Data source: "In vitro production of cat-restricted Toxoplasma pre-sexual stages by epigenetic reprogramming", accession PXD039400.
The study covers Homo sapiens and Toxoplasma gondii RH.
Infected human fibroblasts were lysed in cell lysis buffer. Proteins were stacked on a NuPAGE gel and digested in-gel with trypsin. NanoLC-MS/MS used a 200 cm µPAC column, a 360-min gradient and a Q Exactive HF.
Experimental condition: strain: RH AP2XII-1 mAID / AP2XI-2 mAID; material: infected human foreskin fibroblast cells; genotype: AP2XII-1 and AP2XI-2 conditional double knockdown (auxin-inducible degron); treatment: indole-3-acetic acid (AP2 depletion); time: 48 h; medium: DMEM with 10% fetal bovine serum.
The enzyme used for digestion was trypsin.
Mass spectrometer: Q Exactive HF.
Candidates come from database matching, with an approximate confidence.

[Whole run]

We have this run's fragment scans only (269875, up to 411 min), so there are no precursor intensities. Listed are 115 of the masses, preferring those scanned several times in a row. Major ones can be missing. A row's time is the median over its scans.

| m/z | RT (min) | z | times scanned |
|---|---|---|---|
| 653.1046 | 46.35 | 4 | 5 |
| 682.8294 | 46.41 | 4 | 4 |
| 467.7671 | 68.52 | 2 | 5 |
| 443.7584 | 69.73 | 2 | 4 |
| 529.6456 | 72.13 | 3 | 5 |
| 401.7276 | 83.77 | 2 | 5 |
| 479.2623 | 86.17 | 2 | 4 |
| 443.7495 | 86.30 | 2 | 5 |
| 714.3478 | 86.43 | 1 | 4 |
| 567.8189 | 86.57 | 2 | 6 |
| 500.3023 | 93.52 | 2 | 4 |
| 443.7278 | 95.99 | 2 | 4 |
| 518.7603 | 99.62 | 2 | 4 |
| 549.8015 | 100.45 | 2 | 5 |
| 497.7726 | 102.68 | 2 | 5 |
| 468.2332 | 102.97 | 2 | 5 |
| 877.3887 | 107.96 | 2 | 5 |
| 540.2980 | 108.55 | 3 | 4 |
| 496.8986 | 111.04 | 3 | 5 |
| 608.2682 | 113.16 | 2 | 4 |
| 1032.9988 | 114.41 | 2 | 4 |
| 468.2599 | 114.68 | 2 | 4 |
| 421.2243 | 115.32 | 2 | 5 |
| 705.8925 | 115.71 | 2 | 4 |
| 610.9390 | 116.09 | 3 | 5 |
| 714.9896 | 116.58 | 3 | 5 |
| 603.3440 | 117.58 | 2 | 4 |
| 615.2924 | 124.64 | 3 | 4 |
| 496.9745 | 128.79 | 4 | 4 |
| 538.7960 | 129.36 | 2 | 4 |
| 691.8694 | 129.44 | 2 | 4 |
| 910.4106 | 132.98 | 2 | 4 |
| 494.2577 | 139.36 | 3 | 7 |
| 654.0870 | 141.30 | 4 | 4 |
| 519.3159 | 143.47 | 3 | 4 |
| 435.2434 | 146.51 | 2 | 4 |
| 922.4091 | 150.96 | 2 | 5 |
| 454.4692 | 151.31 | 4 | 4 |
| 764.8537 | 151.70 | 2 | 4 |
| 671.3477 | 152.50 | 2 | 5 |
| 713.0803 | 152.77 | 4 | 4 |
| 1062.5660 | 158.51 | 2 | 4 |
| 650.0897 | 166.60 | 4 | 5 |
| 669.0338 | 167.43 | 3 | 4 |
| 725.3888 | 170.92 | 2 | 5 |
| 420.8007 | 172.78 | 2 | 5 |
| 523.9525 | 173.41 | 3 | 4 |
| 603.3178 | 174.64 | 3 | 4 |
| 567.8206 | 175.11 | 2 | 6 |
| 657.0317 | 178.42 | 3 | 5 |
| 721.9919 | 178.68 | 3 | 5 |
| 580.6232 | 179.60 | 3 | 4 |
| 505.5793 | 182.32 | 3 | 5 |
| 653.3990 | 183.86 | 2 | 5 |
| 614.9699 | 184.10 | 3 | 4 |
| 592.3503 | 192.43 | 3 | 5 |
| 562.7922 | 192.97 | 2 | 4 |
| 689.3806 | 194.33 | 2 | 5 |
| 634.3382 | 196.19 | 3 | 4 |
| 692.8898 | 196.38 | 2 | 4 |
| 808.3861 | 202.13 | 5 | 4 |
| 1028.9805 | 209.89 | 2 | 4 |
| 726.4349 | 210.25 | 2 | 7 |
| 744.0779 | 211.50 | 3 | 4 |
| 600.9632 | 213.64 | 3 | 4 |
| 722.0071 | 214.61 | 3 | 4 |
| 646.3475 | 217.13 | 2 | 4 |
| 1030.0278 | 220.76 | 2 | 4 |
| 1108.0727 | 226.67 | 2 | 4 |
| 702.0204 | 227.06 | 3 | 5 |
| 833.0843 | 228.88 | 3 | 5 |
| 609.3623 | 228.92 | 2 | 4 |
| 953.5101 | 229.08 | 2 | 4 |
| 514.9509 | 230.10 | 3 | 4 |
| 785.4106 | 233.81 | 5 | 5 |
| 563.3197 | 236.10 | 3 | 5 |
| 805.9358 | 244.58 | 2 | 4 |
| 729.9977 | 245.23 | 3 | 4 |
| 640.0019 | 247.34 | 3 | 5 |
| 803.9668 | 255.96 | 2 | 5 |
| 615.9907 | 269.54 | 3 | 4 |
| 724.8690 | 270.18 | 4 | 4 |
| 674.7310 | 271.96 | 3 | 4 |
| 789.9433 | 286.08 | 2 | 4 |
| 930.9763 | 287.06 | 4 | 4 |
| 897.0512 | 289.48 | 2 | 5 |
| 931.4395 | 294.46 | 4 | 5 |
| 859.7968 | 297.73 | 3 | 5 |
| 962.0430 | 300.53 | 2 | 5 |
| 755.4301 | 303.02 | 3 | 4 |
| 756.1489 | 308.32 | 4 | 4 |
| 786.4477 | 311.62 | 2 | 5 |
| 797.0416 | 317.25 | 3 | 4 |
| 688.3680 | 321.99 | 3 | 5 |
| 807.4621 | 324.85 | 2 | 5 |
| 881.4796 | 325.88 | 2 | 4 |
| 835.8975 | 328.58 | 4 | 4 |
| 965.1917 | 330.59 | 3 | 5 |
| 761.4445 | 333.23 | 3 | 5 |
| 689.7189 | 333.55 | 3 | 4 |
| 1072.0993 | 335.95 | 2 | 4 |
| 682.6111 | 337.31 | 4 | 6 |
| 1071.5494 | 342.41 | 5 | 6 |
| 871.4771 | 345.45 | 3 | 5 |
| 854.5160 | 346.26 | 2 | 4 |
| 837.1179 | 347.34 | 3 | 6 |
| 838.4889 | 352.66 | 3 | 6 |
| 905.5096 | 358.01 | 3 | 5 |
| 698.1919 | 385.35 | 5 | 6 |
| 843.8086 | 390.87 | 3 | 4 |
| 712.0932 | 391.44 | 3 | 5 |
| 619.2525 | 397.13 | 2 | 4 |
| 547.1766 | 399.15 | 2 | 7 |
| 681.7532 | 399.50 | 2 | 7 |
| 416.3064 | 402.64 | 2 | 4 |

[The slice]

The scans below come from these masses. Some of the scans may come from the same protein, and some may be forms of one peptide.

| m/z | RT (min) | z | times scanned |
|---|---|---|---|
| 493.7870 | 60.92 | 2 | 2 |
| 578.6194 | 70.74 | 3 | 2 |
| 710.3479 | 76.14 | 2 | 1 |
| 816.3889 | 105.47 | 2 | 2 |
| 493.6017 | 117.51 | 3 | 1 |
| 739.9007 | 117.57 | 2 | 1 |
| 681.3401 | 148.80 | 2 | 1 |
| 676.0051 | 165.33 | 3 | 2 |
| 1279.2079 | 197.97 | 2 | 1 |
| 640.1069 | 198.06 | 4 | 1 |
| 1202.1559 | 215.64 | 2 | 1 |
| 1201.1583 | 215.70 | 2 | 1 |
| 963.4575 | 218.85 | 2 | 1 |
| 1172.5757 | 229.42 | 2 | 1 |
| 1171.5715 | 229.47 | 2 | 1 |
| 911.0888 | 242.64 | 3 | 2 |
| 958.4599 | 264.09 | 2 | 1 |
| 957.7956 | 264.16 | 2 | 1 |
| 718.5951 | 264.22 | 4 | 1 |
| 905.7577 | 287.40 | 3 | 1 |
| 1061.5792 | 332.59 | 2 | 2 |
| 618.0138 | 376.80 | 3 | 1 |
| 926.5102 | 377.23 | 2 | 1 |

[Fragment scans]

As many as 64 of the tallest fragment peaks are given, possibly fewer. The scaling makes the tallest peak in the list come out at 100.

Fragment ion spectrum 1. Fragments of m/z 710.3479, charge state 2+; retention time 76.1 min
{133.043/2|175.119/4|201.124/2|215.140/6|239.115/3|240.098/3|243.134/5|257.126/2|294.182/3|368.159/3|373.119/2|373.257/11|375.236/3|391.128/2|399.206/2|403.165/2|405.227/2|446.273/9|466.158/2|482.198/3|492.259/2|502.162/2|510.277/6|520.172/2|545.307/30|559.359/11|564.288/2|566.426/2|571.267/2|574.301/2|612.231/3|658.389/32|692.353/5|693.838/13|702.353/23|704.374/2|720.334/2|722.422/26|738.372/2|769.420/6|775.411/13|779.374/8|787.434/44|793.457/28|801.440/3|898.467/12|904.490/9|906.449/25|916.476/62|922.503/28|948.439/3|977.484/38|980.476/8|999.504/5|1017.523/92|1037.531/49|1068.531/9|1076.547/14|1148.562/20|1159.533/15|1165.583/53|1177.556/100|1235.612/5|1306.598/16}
Matched peaks: 175.119 = y1, 373.257 = y3, 545.307 = y5, 658.389 = y6, 787.434 = y7, 916.476 = y8, 1017.523 = y9, 1177.556 = y10, 1306.598 = y11, 243.134 = b2, 403.165 = b3, 769.420 = y7-H2O, 898.467 = y8-H2O, 999.504 = y9-H2O, 215.140 = a2, 373.119 = EC(cam)T-H2O internal, 391.128 = EC(cam)T internal, 520.172 = EC(cam)TE internal, 133.043 = Imm-C(cam)
Call: LEC(cam)TEELGDVVR (99%)

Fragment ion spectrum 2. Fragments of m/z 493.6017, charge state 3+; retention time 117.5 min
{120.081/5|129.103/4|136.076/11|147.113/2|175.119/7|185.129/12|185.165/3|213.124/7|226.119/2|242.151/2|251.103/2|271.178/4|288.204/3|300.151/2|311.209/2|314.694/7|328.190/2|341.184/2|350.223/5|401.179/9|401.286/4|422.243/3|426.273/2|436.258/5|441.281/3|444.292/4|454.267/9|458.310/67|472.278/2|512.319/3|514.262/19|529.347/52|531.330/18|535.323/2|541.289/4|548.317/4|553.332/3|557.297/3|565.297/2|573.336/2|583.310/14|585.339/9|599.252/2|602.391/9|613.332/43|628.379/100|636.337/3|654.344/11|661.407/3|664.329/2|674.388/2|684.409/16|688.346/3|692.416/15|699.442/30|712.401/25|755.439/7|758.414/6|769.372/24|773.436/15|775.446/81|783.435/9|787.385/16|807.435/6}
Matched peaks: 175.119 = y1, 288.204 = y2, 401.286 = y3, 458.310 = y4, 529.347 = y5, 692.416 = y6, 807.435 = y7, 472.278 = b4, 787.385 = b7, 271.178 = y2-NH3, 441.281 = y4-NH3, 512.319 = y5-NH3, 341.184 = b3-H2O, 454.267 = b4-H2O, 583.310 = b5-H2O, 654.344 = b6-H2O, 769.372 = b7-H2O, 242.151 = AGL internal, 136.076 = Imm-Y
Call: ETKLEADYAGLLR (99%)

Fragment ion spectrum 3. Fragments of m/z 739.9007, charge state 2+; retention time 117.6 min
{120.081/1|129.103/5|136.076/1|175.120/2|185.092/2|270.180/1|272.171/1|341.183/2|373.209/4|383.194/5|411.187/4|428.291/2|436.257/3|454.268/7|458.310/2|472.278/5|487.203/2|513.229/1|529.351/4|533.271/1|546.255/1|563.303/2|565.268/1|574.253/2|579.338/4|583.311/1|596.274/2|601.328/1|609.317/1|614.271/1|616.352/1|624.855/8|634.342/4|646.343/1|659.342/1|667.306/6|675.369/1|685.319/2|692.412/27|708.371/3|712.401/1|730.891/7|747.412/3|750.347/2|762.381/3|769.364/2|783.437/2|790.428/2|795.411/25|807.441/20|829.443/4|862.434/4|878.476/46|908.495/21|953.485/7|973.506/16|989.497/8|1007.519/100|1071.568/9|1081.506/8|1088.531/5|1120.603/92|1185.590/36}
The same neutral mass as scan 2, at another charge and at about the same time. Recurring here: that scan's b4, y1, y4, y5, y6 and y7.
Matched peaks: 175.120 = y1, 458.310 = y4, 529.351 = y5, 692.412 = y6, 807.441 = y7, 878.476 = y8, 1007.519 = y9, 1120.603 = y10, 624.855 = y11 2+, 472.278 = b4, 341.183 = b3-H2O, 454.268 = b4-H2O, 583.311 = b5-H2O, 730.891 = parent-H2O 2+, 136.076 = Imm-Y
Call: ETKLEADYAGLLR (99%)

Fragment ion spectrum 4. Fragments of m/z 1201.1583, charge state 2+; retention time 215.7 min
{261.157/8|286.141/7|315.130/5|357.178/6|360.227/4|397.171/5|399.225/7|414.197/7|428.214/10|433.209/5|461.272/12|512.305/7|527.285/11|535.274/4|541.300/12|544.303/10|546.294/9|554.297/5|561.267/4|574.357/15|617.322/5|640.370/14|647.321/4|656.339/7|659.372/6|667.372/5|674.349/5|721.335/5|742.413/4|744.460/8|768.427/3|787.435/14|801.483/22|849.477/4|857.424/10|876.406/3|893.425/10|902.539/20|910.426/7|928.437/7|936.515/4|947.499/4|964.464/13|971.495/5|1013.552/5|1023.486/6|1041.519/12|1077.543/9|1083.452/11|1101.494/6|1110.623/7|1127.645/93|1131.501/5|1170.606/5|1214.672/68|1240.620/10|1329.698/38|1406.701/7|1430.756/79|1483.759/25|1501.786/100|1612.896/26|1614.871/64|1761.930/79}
Matched peaks: 261.157 = y2, 360.227 = y3, 461.272 = y4, 574.357 = y5, 744.460 = y7, 801.483 = y8, 902.539 = y9, 1127.645 = y11, 1214.672 = y12, 1329.698 = y13, 1430.756 = y14, 1501.786 = y15, 1614.871 = y16, 1761.930 = y17, 541.300 = b5, 640.370 = b6, 787.435 = b7, 1013.552 = y10-NH3, 1110.623 = y11-NH3, 656.339 = y13-H2O 2+, 1483.759 = y15-H2O, 1170.606 = b11-NH3, 286.141 = DAV internal, 315.130 = QDA internal, 357.178 = LQD internal, 414.197 = QDAV internal, 428.214 = LQDA internal, 433.209 = DAVF internal, 554.297 = PQTGGI internal
Call: ILQDAVFLATDSPQTGGILTVNK (99%)

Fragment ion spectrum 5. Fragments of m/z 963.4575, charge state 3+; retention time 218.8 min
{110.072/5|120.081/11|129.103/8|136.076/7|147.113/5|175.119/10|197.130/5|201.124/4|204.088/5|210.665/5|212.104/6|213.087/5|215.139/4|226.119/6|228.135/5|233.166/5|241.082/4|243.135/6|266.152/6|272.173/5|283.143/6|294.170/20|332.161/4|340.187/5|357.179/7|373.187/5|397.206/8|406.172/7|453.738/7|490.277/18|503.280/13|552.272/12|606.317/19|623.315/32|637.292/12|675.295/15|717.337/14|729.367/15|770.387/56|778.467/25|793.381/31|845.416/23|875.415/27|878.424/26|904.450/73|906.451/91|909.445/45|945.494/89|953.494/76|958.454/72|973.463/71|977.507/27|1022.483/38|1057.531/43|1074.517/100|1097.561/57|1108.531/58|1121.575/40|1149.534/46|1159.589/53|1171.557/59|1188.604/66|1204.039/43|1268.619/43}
Matched peaks: 147.113 = y1, 552.272 = y5, 623.315 = y6, 770.387 = y7, 1149.534 = y10, 1022.483 = y17 2+, 490.277 = b4, 294.170 = b5 2+, 973.463 = b9, 1074.517 = b10, 129.103 = y1-H2O, 226.119 = PGA internal, 406.172 = SGNF internal, 110.072 = Imm-H, 120.081 = Imm-F, 136.076 = Imm-Y
Call: RYGLPGAEETLM(ox)QEFNQHFASGNFK picked at isotope +1 (85%)

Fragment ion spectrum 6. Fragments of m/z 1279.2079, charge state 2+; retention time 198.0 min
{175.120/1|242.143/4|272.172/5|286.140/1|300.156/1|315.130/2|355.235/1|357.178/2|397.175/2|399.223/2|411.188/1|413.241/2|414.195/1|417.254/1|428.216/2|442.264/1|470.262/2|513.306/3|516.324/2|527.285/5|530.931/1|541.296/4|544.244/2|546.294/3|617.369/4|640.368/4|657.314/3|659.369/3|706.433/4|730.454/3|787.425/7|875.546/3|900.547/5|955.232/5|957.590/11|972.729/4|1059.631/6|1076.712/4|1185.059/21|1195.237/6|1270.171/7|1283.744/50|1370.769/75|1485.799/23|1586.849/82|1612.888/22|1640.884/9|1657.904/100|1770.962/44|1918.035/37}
Against scan 4, this peptide measures about 156.10 Da heavier. The peaks in common include that scan's b5, b6 and b7. Shifted by that mass: scan 4's y2 to 417.254 (y3 here), y3 to 516.324 (y4 here), y4 to 617.369 (y5 here), y5 to 730.454 (y6 here), y7 to 900.547 (y8 here).
Matched peaks: 175.120 = y1, 417.254 = y3, 516.324 = y4, 617.369 = y5, 730.454 = y6, 900.547 = y8, 957.590 = y9, 1283.744 = y12, 1370.769 = y13, 1485.799 = y14, 1586.849 = y15, 1657.904 = y16, 1770.962 = y17, 1918.035 = y18, 355.235 = b3, 470.262 = b4, 541.296 = b5, 640.368 = b6, 787.425 = b7, 1640.884 = y16-NH3, 442.264 = a4, 286.140 = DAV internal, 315.130 = QDA internal, 357.178 = LQD internal, 414.195 = QDAV internal, 428.216 = LQDA internal
Call: ILQDAVFLATDSPQTGGILTVNKR (99%)

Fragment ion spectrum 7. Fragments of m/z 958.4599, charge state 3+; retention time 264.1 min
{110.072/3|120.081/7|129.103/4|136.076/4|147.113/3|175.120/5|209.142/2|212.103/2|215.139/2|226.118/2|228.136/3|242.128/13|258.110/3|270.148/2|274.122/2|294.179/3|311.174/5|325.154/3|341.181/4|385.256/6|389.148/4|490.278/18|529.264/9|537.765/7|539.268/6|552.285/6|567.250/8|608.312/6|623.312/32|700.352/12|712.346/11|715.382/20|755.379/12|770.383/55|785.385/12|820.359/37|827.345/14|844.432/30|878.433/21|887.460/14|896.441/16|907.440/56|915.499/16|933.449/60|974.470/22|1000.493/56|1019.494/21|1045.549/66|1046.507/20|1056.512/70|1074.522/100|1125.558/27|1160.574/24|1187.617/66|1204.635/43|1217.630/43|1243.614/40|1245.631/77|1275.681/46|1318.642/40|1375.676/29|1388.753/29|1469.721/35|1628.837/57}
Matched peaks: 147.113 = y1, 294.179 = y2, 552.285 = y5, 623.312 = y6, 770.383 = y7, 907.440 = y8, 490.278 = b4, 715.382 = b7, 844.432 = b8, 1074.522 = b10, 537.765 = b10 2+, 1187.617 = b11, 1318.642 = b12, 129.103 = y1-H2O, 1056.512 = b10-H2O, 226.118 = PGA internal, 258.110 = GAE internal, 389.148 = MQE internal, 110.072 = Imm-H, 120.081 = Imm-F, 136.076 = Imm-Y
Call: RYGLPGAEETLMQEFNQHFASGNFK picked at isotope +2 (95%)

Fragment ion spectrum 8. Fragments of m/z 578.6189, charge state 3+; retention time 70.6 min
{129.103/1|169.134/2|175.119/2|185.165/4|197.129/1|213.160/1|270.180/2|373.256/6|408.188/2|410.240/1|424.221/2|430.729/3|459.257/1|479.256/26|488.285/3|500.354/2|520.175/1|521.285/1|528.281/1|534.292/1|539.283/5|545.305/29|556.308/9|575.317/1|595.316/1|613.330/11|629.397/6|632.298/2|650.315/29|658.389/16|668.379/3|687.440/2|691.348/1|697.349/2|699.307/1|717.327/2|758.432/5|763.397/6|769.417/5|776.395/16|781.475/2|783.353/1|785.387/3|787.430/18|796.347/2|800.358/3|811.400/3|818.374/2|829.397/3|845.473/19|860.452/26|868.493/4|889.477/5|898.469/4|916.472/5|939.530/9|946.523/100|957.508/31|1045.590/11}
Compared with scan 1, this peptide measures about 314.15 Da heavier. Recurring here: scan 1's y1, y3, y5, y6, y7 and y8. Shifted by that mass: scan 1's b3 to 717.327 (b6 here).
Matched peaks: 175.119 = y1, 373.256 = y3, 488.285 = y4, 545.305 = y5, 658.389 = y6, 787.430 = y7, 916.472 = y8, 717.327 = b6, 818.374 = b7, 528.281 = y5-NH3, 769.417 = y7-H2O, 898.469 = y8-H2O, 410.240 = b4-H2O, 539.283 = b5-H2O, 699.307 = b6-H2O, 800.358 = b7-H2O, 520.175 = EC(cam)TE internal
Call: EGKLEC(cam)TEELGDVVR (99%)

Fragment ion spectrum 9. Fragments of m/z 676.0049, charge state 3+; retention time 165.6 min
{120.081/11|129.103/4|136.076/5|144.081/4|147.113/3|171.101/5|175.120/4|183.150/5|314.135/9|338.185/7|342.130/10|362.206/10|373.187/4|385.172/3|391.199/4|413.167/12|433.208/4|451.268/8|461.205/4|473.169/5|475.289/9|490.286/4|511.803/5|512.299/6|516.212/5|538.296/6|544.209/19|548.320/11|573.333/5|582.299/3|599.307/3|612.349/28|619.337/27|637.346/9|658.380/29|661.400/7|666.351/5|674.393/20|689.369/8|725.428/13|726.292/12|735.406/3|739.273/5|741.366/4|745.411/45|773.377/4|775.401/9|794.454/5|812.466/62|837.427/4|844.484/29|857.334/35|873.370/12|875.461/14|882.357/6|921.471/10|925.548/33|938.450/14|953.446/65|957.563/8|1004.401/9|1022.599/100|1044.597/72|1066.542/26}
Matched peaks: 147.113 = y1, 362.206 = y3, 475.289 = y4, 612.349 = y5, 725.428 = y6, 812.466 = y7, 925.548 = y8, 1022.599 = y9, 511.803 = y9 2+, 473.169 = b4, 544.209 = b5, 857.334 = b8, 1004.401 = b9, 129.103 = y1-H2O, 794.454 = y7-H2O, 516.212 = a5, 314.135 = PTD internal, 338.185 = SIH internal, 342.130 = PED internal, 385.172 = DAPT internal, 413.167 = PEDA internal, 451.268 = LSIH internal, 461.205 = PTDF internal, 548.320 = PLSIH internal, 661.400 = PLSIHI internal, 120.081 = Imm-F
Call: MPEDAPTDFPLSIHISQK (99%)

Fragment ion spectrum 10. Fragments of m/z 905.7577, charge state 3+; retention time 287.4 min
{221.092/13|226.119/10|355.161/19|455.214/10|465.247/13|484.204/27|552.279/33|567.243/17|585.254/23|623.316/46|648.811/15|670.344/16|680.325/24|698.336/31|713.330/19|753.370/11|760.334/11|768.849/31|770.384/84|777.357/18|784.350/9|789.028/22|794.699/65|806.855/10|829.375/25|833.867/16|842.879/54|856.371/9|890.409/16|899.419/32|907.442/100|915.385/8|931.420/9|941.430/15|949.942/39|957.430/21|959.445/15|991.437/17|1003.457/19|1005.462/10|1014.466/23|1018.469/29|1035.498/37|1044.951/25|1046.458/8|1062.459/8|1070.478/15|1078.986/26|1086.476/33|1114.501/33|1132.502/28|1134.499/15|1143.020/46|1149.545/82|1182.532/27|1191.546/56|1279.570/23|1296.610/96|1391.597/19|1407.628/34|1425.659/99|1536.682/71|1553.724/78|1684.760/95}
Matched peaks: 465.247 = y4, 552.279 = y5, 623.316 = y6, 770.384 = y7, 907.442 = y8, 1035.498 = y9, 1149.545 = y10, 1296.610 = y11, 648.811 = y11 2+, 1425.659 = y12, 713.330 = y12 2+, 1553.724 = y13, 777.357 = y13 2+, 1684.760 = y14, 842.879 = y14 2+, 899.419 = y15 2+, 949.942 = y16 2+, 1014.466 = y17 2+, 1078.986 = y18 2+, 1114.501 = y19 2+, 1143.020 = y20 2+, 1191.546 = y21 2+, 794.699 = y21 3+, 221.092 = b2, 890.409 = y8-NH3, 1018.469 = y9-NH3, 1132.502 = y10-NH3, 1279.570 = y11-NH3, 1407.628 = y12-H2O, 1536.682 = y13-NH3, 768.849 = y13-NH3 2+, 833.867 = y14-H2O 2+, 941.430 = y16-NH3 2+, 1005.462 = y17-H2O 2+, 1070.478 = y18-NH3 2+, 1134.499 = y20-NH3 2+, 1182.532 = y21-H2O 2+, 226.119 = PGA internal, 355.161 = PGAE internal, 484.204 = PGAEE internal, 585.254 = PGAEET internal
Call: YGLPGAEETLMQEFNQHFASGNFK (99%)

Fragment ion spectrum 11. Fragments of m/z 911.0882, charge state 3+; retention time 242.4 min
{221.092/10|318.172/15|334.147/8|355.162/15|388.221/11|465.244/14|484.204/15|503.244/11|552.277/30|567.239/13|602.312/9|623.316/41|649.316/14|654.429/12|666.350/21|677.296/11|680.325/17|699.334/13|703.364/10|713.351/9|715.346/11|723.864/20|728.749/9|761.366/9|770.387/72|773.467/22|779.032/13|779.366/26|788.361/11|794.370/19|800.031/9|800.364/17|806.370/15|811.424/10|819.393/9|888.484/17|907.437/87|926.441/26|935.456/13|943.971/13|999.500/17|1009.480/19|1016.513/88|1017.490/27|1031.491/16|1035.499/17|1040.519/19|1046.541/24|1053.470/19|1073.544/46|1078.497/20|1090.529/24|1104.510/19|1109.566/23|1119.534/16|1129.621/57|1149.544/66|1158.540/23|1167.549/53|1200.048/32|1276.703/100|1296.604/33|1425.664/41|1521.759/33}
Compared with scan 10, this peptide measures about 15.99 Da heavier. The peaks in common include scan 10's y5, y6, y7, y8, y9, y10, y11 and y12. Shifted by that mass, divided by the ion's charge: that scan's y21 3+ to 800.031.
Matched peaks: 465.244 = y4, 552.277 = y5, 623.316 = y6, 770.387 = y7, 907.437 = y8, 1035.499 = y9, 1149.544 = y10, 1296.604 = y11, 1425.664 = y12, 800.031 = y21 3+, 221.092 = b2, 1031.491 = b10, 1017.490 = y9-H2O, 355.162 = PGAE internal, 484.204 = PGAEE internal, 800.364 = y21 3+ isotope
Call: YGLPGAEETLM(ox)QEFNQHFASGNFK (90%)

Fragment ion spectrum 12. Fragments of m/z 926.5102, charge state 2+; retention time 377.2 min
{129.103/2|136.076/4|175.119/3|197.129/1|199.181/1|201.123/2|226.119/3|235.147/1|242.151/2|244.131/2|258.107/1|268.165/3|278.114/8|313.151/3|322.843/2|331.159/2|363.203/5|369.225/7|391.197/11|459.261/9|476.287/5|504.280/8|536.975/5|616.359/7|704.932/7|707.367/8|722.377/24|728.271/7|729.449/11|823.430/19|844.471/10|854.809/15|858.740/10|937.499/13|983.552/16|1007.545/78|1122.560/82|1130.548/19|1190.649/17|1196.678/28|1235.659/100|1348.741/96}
Matched peaks: 175.119 = y1, 722.377 = y6, 823.430 = y7, 1007.545 = y9, 1122.560 = y10, 1235.659 = y11, 1348.741 = y12, 278.114 = b3, 391.197 = b4, 504.280 = b5, 363.203 = a4, 476.287 = a5, 136.076 = Imm-Y
Call: GGYLILLDALTGTELFR (90%)

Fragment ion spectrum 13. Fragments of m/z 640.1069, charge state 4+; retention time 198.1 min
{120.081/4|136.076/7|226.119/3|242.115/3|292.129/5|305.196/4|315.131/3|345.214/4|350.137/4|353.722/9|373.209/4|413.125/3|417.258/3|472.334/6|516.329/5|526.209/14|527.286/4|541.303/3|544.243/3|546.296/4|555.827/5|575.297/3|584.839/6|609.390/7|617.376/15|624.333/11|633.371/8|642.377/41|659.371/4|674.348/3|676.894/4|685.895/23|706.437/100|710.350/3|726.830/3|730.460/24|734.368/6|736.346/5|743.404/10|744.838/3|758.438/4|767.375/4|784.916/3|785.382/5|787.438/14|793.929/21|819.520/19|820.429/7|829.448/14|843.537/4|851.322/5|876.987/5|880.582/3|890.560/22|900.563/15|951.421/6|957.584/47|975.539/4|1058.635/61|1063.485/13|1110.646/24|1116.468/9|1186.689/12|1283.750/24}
Same neutral mass as scan 6, at another charge and at about the same time. The peaks in common include that scan's b7, y3, y4, y5, y6, y8, y9 and y12.
Matched peaks: 417.258 = y3, 516.329 = y4, 617.376 = y5, 730.460 = y6, 843.537 = y7, 900.563 = y8, 957.584 = y9, 1058.635 = y10, 1186.689 = y11, 1283.750 = y12, 642.377 = y12 2+, 685.895 = y13 2+, 743.404 = y14 2+, 793.929 = y15 2+, 829.448 = y16 2+, 541.303 = b5, 787.438 = b7, 584.839 = y11-H2O 2+, 633.371 = y12-H2O 2+, 676.894 = y13-H2O 2+, 784.916 = y15-H2O 2+, 876.987 = y17-H2O 2+, 226.119 = PQ internal, 315.131 = QDA internal, 120.081 = Imm-F
Call: ILQDAVFLATDSPQTGGILTVNKR (99%)
Apparently also in the isolation window: TTGIVM(ox)DSGDGVTHTVPIYEGYALPHAILR/5 at m/z 640.73, with 373.209 = b4, 706.437 = y6, 819.520 = y7, 890.560 = y8, 1110.646 = y10

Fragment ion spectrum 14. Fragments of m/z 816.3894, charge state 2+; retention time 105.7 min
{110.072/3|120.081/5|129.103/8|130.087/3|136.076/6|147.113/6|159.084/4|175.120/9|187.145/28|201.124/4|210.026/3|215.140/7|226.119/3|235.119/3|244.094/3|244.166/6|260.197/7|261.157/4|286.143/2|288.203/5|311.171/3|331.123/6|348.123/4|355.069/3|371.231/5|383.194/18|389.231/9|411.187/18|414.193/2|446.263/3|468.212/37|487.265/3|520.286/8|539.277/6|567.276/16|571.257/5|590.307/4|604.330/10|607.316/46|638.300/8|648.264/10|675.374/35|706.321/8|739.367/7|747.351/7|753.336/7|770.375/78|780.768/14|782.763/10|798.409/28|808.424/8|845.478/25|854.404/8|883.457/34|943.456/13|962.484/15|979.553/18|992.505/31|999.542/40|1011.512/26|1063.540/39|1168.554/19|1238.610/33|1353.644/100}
Matched peaks: 147.113 = y1, 260.197 = y2, 520.286 = y4, 607.316 = y5, 770.375 = y6, 883.457 = y7, 1011.512 = y8, 215.140 = b2, 129.103 = y1-H2O, 130.087 = y1-NH3, 371.231 = y3-H2O, 753.336 = y6-NH3, 571.257 = y9-NH3 2+, 1238.610 = y11-CH4SO, 1353.644 = y12-CH4SO, 187.145 = a2, 286.143 = IDG internal, 348.123 = SME internal, 136.076 = Imm-Y
Call: TIDGSM(ox)QLYSMELK (99%)

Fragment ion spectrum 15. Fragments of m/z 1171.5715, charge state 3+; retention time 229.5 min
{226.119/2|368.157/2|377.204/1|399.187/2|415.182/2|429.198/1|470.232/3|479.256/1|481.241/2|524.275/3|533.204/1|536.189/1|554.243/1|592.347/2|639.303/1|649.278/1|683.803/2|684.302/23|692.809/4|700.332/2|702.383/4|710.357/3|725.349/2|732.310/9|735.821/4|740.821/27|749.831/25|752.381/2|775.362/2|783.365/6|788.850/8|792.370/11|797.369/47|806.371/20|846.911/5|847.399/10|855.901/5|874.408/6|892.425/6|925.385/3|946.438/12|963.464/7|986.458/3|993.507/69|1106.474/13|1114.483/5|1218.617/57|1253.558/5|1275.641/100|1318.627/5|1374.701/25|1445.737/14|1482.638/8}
Matched peaks: 377.204 = y3, 524.275 = y4, 684.302 = y5, 993.507 = y8, 1218.617 = y10, 1275.641 = y11, 1374.701 = y12, 1445.737 = y13, 892.425 = b8, 963.464 = b9, 692.809 = b12 2+, 749.831 = b13 2+, 806.371 = b14 2+, 855.901 = b15 2+, 368.157 = b3-NH3, 481.241 = b4-NH3, 874.408 = b8-H2O, 946.438 = b9-NH3, 1106.474 = b10-NH3, 683.803 = b12-H2O 2+, 740.821 = b13-H2O 2+, 797.369 = b14-H2O 2+, 847.399 = b15-NH3 2+, 226.119 = PQ internal, 415.182 = DEAV internal, 429.198 = IDEA internal, 536.189 = C(cam)FNN internal
Call: QQQLEGHAAC(cam)FNNIVIDEAVGPQPVIC(cam)FTEK (90%)

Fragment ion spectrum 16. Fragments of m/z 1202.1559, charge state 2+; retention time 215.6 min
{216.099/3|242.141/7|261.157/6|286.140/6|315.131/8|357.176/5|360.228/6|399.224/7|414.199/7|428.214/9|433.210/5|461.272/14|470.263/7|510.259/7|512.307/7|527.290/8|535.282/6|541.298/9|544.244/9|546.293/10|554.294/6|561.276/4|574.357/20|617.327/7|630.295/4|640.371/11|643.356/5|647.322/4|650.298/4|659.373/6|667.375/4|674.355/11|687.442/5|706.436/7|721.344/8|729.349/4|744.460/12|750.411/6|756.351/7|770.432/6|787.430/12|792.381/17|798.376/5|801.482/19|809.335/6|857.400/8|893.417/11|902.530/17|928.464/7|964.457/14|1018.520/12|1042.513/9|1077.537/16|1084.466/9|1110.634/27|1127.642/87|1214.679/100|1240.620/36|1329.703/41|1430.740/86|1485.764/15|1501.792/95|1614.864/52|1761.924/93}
Matched peaks: 261.157 = y2, 360.228 = y3, 461.272 = y4, 574.357 = y5, 687.442 = y6, 744.460 = y7, 801.482 = y8, 902.530 = y9, 1127.642 = y11, 1214.679 = y12, 1329.703 = y13, 1430.740 = y14, 1501.792 = y15, 1614.864 = y16, 1761.924 = y17, 470.263 = b4, 541.298 = b5, 640.371 = b6, 787.430 = b7, 1110.634 = y11-NH3, 216.099 = TGG internal, 286.140 = DAV internal, 315.131 = QDA internal, 357.176 = LQD internal, 414.199 = QDAV internal, 428.214 = LQDA internal, 433.210 = DAVF internal, 554.294 = PQTGGI internal
Call: ILQDAVFLATDSPQTGGILTVNK picked at isotope +2 (99%)

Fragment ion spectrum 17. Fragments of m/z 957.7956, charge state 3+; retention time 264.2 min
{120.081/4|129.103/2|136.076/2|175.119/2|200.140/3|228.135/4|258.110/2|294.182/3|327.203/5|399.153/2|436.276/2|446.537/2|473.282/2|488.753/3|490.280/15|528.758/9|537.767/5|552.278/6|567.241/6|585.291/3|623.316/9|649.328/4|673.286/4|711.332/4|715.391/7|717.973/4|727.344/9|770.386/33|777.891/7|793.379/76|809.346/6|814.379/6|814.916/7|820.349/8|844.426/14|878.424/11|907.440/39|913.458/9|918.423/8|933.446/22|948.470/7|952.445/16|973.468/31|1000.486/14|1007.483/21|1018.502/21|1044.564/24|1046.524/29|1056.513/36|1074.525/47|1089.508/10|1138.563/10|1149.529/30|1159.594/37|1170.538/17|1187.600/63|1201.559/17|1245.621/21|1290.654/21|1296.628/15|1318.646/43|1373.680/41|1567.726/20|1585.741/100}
Compared with scan 10, this peptide measures about 156.11 Da heavier. Recurring here: scan 10's y5, y6, y7, y8, y10 and y11.
Matched peaks: 294.182 = y2, 552.278 = y5, 623.316 = y6, 770.386 = y7, 907.440 = y8, 1149.529 = y10, 1296.628 = y11, 490.280 = b4, 715.391 = b7, 844.426 = b8, 973.468 = b9, 1074.525 = b10, 537.767 = b10 2+, 1187.600 = b11, 1318.646 = b12, 129.103 = y1-H2O, 1056.513 = b10-H2O, 528.758 = b10-H2O 2+, 585.291 = b11-H2O 2+, 1046.524 = a10, 1290.654 = a12, 258.110 = GAE internal, 120.081 = Imm-F, 136.076 = Imm-Y
Call: RYGLPGAEETLMQEFNQHFASGNFK (99%)

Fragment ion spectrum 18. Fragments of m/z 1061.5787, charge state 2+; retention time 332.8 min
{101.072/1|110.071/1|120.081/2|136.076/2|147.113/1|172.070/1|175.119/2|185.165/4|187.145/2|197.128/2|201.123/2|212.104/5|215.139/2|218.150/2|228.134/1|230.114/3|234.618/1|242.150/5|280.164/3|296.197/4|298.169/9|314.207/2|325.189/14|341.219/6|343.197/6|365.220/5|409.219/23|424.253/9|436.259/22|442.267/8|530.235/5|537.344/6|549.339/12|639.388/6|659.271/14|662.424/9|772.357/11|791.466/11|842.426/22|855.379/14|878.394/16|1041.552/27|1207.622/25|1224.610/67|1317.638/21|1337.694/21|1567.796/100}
Matched peaks: 147.113 = y1, 218.150 = y2, 365.220 = y3, 436.259 = y4, 549.339 = y5, 662.424 = y6, 791.466 = y7, 1224.610 = y11, 1337.694 = y12, 1567.796 = y14, 341.219 = b3, 442.267 = b4, 201.123 = y2-NH3, 424.253 = b4-H2O, 537.344 = b5-H2O, 185.165 = a2, 172.070 = GN internal, 187.145 = TL-CO internal, 197.128 = TL-H2O internal, 212.104 = QT-H2O internal, 215.139 = TL internal, 230.114 = QT internal, 242.150 = LQ internal, 325.189 = LQT-H2O internal, 343.197 = LQT internal, 101.072 = Imm-Q, 120.081 = Imm-F
Call: VLQTLTELGNFDEIIAFAK (99%)

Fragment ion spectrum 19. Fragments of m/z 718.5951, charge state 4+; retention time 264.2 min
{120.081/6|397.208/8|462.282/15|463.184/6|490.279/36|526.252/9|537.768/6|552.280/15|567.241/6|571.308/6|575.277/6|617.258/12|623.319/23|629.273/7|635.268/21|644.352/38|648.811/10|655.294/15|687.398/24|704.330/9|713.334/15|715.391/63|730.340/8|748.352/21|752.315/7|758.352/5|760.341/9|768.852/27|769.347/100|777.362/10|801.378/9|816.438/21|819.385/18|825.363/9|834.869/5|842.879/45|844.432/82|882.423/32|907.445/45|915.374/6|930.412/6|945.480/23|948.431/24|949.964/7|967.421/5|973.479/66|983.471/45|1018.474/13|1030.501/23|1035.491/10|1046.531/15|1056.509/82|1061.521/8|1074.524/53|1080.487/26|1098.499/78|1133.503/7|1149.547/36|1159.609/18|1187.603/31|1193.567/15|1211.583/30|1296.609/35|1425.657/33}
The same neutral mass as scan 17, at another charge and at about the same time. The peaks in common include that scan's b10, b10 2+, b11, y5, y6, y8, y10 and y11.
Matched peaks: 552.280 = y5, 623.319 = y6, 907.445 = y8, 1149.547 = y10, 575.277 = y10 2+, 1296.609 = y11, 648.811 = y11 2+, 1425.657 = y12, 713.334 = y12 2+, 777.362 = y13 2+, 842.879 = y14 2+, 490.279 = b4, 644.352 = b6, 715.391 = b7, 844.432 = b8, 973.479 = b9, 1074.524 = b10, 537.768 = b10 2+, 1187.603 = b11, 1018.474 = y9-NH3, 704.330 = y12-H2O 2+, 768.852 = y13-NH3 2+, 1056.509 = b10-H2O, 462.282 = a4, 687.398 = a7, 816.438 = a8, 945.480 = a9, 1046.531 = a10, 1159.609 = a11, 120.081 = Imm-F
Call: RYGLPGAEETLMQEFNQHFASGNFK (99%)

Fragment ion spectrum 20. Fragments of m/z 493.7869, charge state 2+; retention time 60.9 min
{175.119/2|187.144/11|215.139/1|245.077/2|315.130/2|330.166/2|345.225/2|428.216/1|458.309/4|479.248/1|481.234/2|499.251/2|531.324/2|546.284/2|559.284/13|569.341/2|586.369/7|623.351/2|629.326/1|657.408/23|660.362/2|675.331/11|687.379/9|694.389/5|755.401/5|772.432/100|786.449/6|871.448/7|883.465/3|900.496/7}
Matched peaks: 175.119 = y1, 345.225 = y3, 458.309 = y4, 586.369 = y5, 657.408 = y6, 772.432 = y7, 215.139 = b2, 330.166 = b3, 569.341 = y5-NH3, 755.401 = y7-NH3, 187.144 = a2, 315.130 = DAQ internal, 428.216 = LDAQ internal
Call: TLDAQLAVR (99%)

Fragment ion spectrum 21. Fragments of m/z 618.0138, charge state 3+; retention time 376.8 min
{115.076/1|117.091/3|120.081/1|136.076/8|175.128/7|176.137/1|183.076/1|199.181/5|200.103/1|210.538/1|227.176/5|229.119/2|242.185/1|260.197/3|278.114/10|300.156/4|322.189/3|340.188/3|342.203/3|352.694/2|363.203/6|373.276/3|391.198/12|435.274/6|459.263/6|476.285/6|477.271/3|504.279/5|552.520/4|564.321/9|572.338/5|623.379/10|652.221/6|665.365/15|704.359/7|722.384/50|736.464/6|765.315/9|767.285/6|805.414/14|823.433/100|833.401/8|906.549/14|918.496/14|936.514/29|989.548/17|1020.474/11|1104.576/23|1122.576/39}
Same neutral mass as scan 12, in a different charge state and at about the same time. The peaks in common include scan 12's b3, b4, b5, y6, y7 and y10.
Matched peaks: 322.189 = y2, 435.274 = y3, 564.321 = y4, 665.365 = y5, 722.384 = y6, 823.433 = y7, 936.514 = y8, 1122.576 = y10, 278.114 = b3, 391.198 = b4, 504.279 = b5, 704.359 = y6-H2O, 352.694 = y6-H2O 2+, 805.414 = y7-H2O, 918.496 = y8-H2O, 989.548 = y9-H2O, 1104.576 = y10-H2O, 363.203 = a4, 476.285 = a5, 199.181 = LI-CO internal, 227.176 = LI internal, 229.119 = LD internal, 300.156 = LDA internal, 342.203 = LLD internal, 120.081 = Imm-F, 136.076 = Imm-Y
Call: GGYLILLDALTGTELFR (99%)

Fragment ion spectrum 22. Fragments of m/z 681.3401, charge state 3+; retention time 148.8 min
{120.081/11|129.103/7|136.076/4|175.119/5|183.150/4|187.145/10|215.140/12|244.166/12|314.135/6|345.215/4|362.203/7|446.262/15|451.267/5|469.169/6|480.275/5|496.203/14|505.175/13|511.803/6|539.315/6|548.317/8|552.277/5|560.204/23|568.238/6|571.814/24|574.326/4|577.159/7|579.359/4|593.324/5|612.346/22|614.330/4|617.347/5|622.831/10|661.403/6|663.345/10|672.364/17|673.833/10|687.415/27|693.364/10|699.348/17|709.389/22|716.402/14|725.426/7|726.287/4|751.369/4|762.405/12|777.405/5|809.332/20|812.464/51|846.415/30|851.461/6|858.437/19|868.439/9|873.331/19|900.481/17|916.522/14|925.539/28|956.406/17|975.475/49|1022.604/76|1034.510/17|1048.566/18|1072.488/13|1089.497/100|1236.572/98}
Against scan 9, the neutral mass is about 16.01 Da heavier. Recurring here: scan 9's y3, y5, y6, y7, y8, y9 and y9 2+. Moved by the same mass: scan 9's b5 to 560.204, b8 to 873.331.
Matched peaks: 362.203 = y3, 612.346 = y5, 725.426 = y6, 812.464 = y7, 925.539 = y8, 1022.604 = y9, 511.803 = y9 2+, 693.364 = y12 2+, 777.405 = y14 2+, 560.204 = b5, 873.331 = b8, 129.103 = y1-H2O, 496.203 = b5-CH4SO, 809.332 = b8-CH4SO, 314.135 = PTD internal, 451.267 = LSIH internal, 548.317 = PLSIH internal, 661.403 = PLSIHI internal, 120.081 = Imm-F
Call: M(ox)PEDAPTDFPLSIHISQK (99%)

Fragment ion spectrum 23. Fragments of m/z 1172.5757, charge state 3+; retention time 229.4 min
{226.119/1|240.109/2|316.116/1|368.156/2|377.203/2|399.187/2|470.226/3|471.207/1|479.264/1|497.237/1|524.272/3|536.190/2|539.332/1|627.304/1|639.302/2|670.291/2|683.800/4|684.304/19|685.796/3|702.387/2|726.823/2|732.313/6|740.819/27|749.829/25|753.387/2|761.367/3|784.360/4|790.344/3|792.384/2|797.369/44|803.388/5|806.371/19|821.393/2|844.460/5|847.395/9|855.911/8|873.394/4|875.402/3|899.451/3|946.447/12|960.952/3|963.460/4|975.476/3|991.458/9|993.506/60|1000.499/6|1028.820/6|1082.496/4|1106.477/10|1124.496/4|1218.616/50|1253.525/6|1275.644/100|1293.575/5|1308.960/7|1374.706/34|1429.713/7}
Matched peaks: 377.203 = y3, 524.272 = y4, 684.304 = y5, 993.506 = y8, 1218.616 = y10, 1275.644 = y11, 1374.706 = y12, 627.304 = b5, 821.393 = b7, 963.460 = b9, 749.829 = b13 2+, 806.371 = b14 2+, 855.911 = b15 2+, 368.156 = b3-NH3, 803.388 = b7-H2O, 875.402 = b8-NH3, 946.447 = b9-NH3, 1106.477 = b10-NH3, 1253.525 = b11-NH3, 683.800 = b12-H2O 2+, 740.819 = b13-H2O 2+, 797.369 = b14-H2O 2+, 847.395 = b15-NH3 2+, 960.952 = b17-H2O 2+, 226.119 = PQ internal, 316.116 = DEA internal, 536.190 = C(cam)FNN internal
Call: QQQLEGHAAC(cam)FNNIVIDEAVGPQPVIC(cam)FTEK picked at isotope +3 (90%)

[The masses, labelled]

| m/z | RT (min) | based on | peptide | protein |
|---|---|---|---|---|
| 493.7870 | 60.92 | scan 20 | TLDAQLAVR | Clathrin heavy chain (B9PTE8) |
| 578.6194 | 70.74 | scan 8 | EGKLEC(cam)TEELGDVVR | Clathrin heavy chain (B9PTE8) |
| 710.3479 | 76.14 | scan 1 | LEC(cam)TEELGDVVR | Clathrin heavy chain (B9PTE8) |
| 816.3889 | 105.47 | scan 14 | TIDGSM(ox)QLYSMELK | Clathrin heavy chain (B9PTE8) |
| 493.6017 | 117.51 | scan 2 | ETKLEADYAGLLR | Clathrin heavy chain (B9PTE8) |
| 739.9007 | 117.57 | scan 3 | ETKLEADYAGLLR | Clathrin heavy chain (B9PTE8) |
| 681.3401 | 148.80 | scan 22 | M(ox)PEDAPTDFPLSIHISQK | Clathrin heavy chain (B9PTE8) |
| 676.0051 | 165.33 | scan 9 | MPEDAPTDFPLSIHISQK | Clathrin heavy chain (B9PTE8) |
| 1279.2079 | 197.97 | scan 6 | ILQDAVFLATDSPQTGGILTVNKR | Clathrin heavy chain (B9PTE8) |
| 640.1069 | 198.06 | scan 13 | ILQDAVFLATDSPQTGGILTVNKR | Clathrin heavy chain (B9PTE8) |
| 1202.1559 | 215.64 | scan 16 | ILQDAVFLATDSPQTGGILTVNK picked at isotope +2 | Clathrin heavy chain (B9PTE8) |
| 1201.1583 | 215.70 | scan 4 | ILQDAVFLATDSPQTGGILTVNK | Clathrin heavy chain (B9PTE8) |
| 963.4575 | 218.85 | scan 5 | RYGLPGAEETLM(ox)QEFNQHFASGNFK picked at isotope +1 | Clathrin heavy chain (B9PTE8) |
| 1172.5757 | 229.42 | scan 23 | QQQLEGHAAC(cam)FNNIVIDEAVGPQPVIC(cam)FTEK picked at isotope +3 | Clathrin heavy chain (B9PTE8) |
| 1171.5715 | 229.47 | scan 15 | QQQLEGHAAC(cam)FNNIVIDEAVGPQPVIC(cam)FTEK | Clathrin heavy chain (B9PTE8) |
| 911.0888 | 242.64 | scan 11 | YGLPGAEETLM(ox)QEFNQHFASGNFK | Clathrin heavy chain (B9PTE8) |
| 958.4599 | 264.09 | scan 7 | RYGLPGAEETLMQEFNQHFASGNFK picked at isotope +2 | Clathrin heavy chain (B9PTE8) |
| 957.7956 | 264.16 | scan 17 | RYGLPGAEETLMQEFNQHFASGNFK | Clathrin heavy chain (B9PTE8) |
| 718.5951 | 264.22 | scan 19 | RYGLPGAEETLMQEFNQHFASGNFK | Clathrin heavy chain (B9PTE8) |
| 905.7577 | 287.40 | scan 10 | YGLPGAEETLMQEFNQHFASGNFK | Clathrin heavy chain (B9PTE8) |
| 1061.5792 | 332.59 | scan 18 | VLQTLTELGNFDEIIAFAK | Clathrin heavy chain (B9PTE8) |
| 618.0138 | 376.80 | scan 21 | GGYLILLDALTGTELFR | Clathrin heavy chain (B9PTE8) |
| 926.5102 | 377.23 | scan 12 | GGYLILLDALTGTELFR | Clathrin heavy chain (B9PTE8) |

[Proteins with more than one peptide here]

- Scans 1, 2, 3, 4, 5, 6, 7, 8, 9, 10, 11, 12, 13, 14, 15, 16, 17, 18, 19, 20, 21, 22 and 23: 13 peptides of Clathrin heavy chain (BN1205_084360, B9PTE8, Toxoplasma gondii). These scans cover residues 200-213, 215-245, 278-295, 305-321, 324-347, 384-408, 484-507 and 518-549 of its 1731 residues.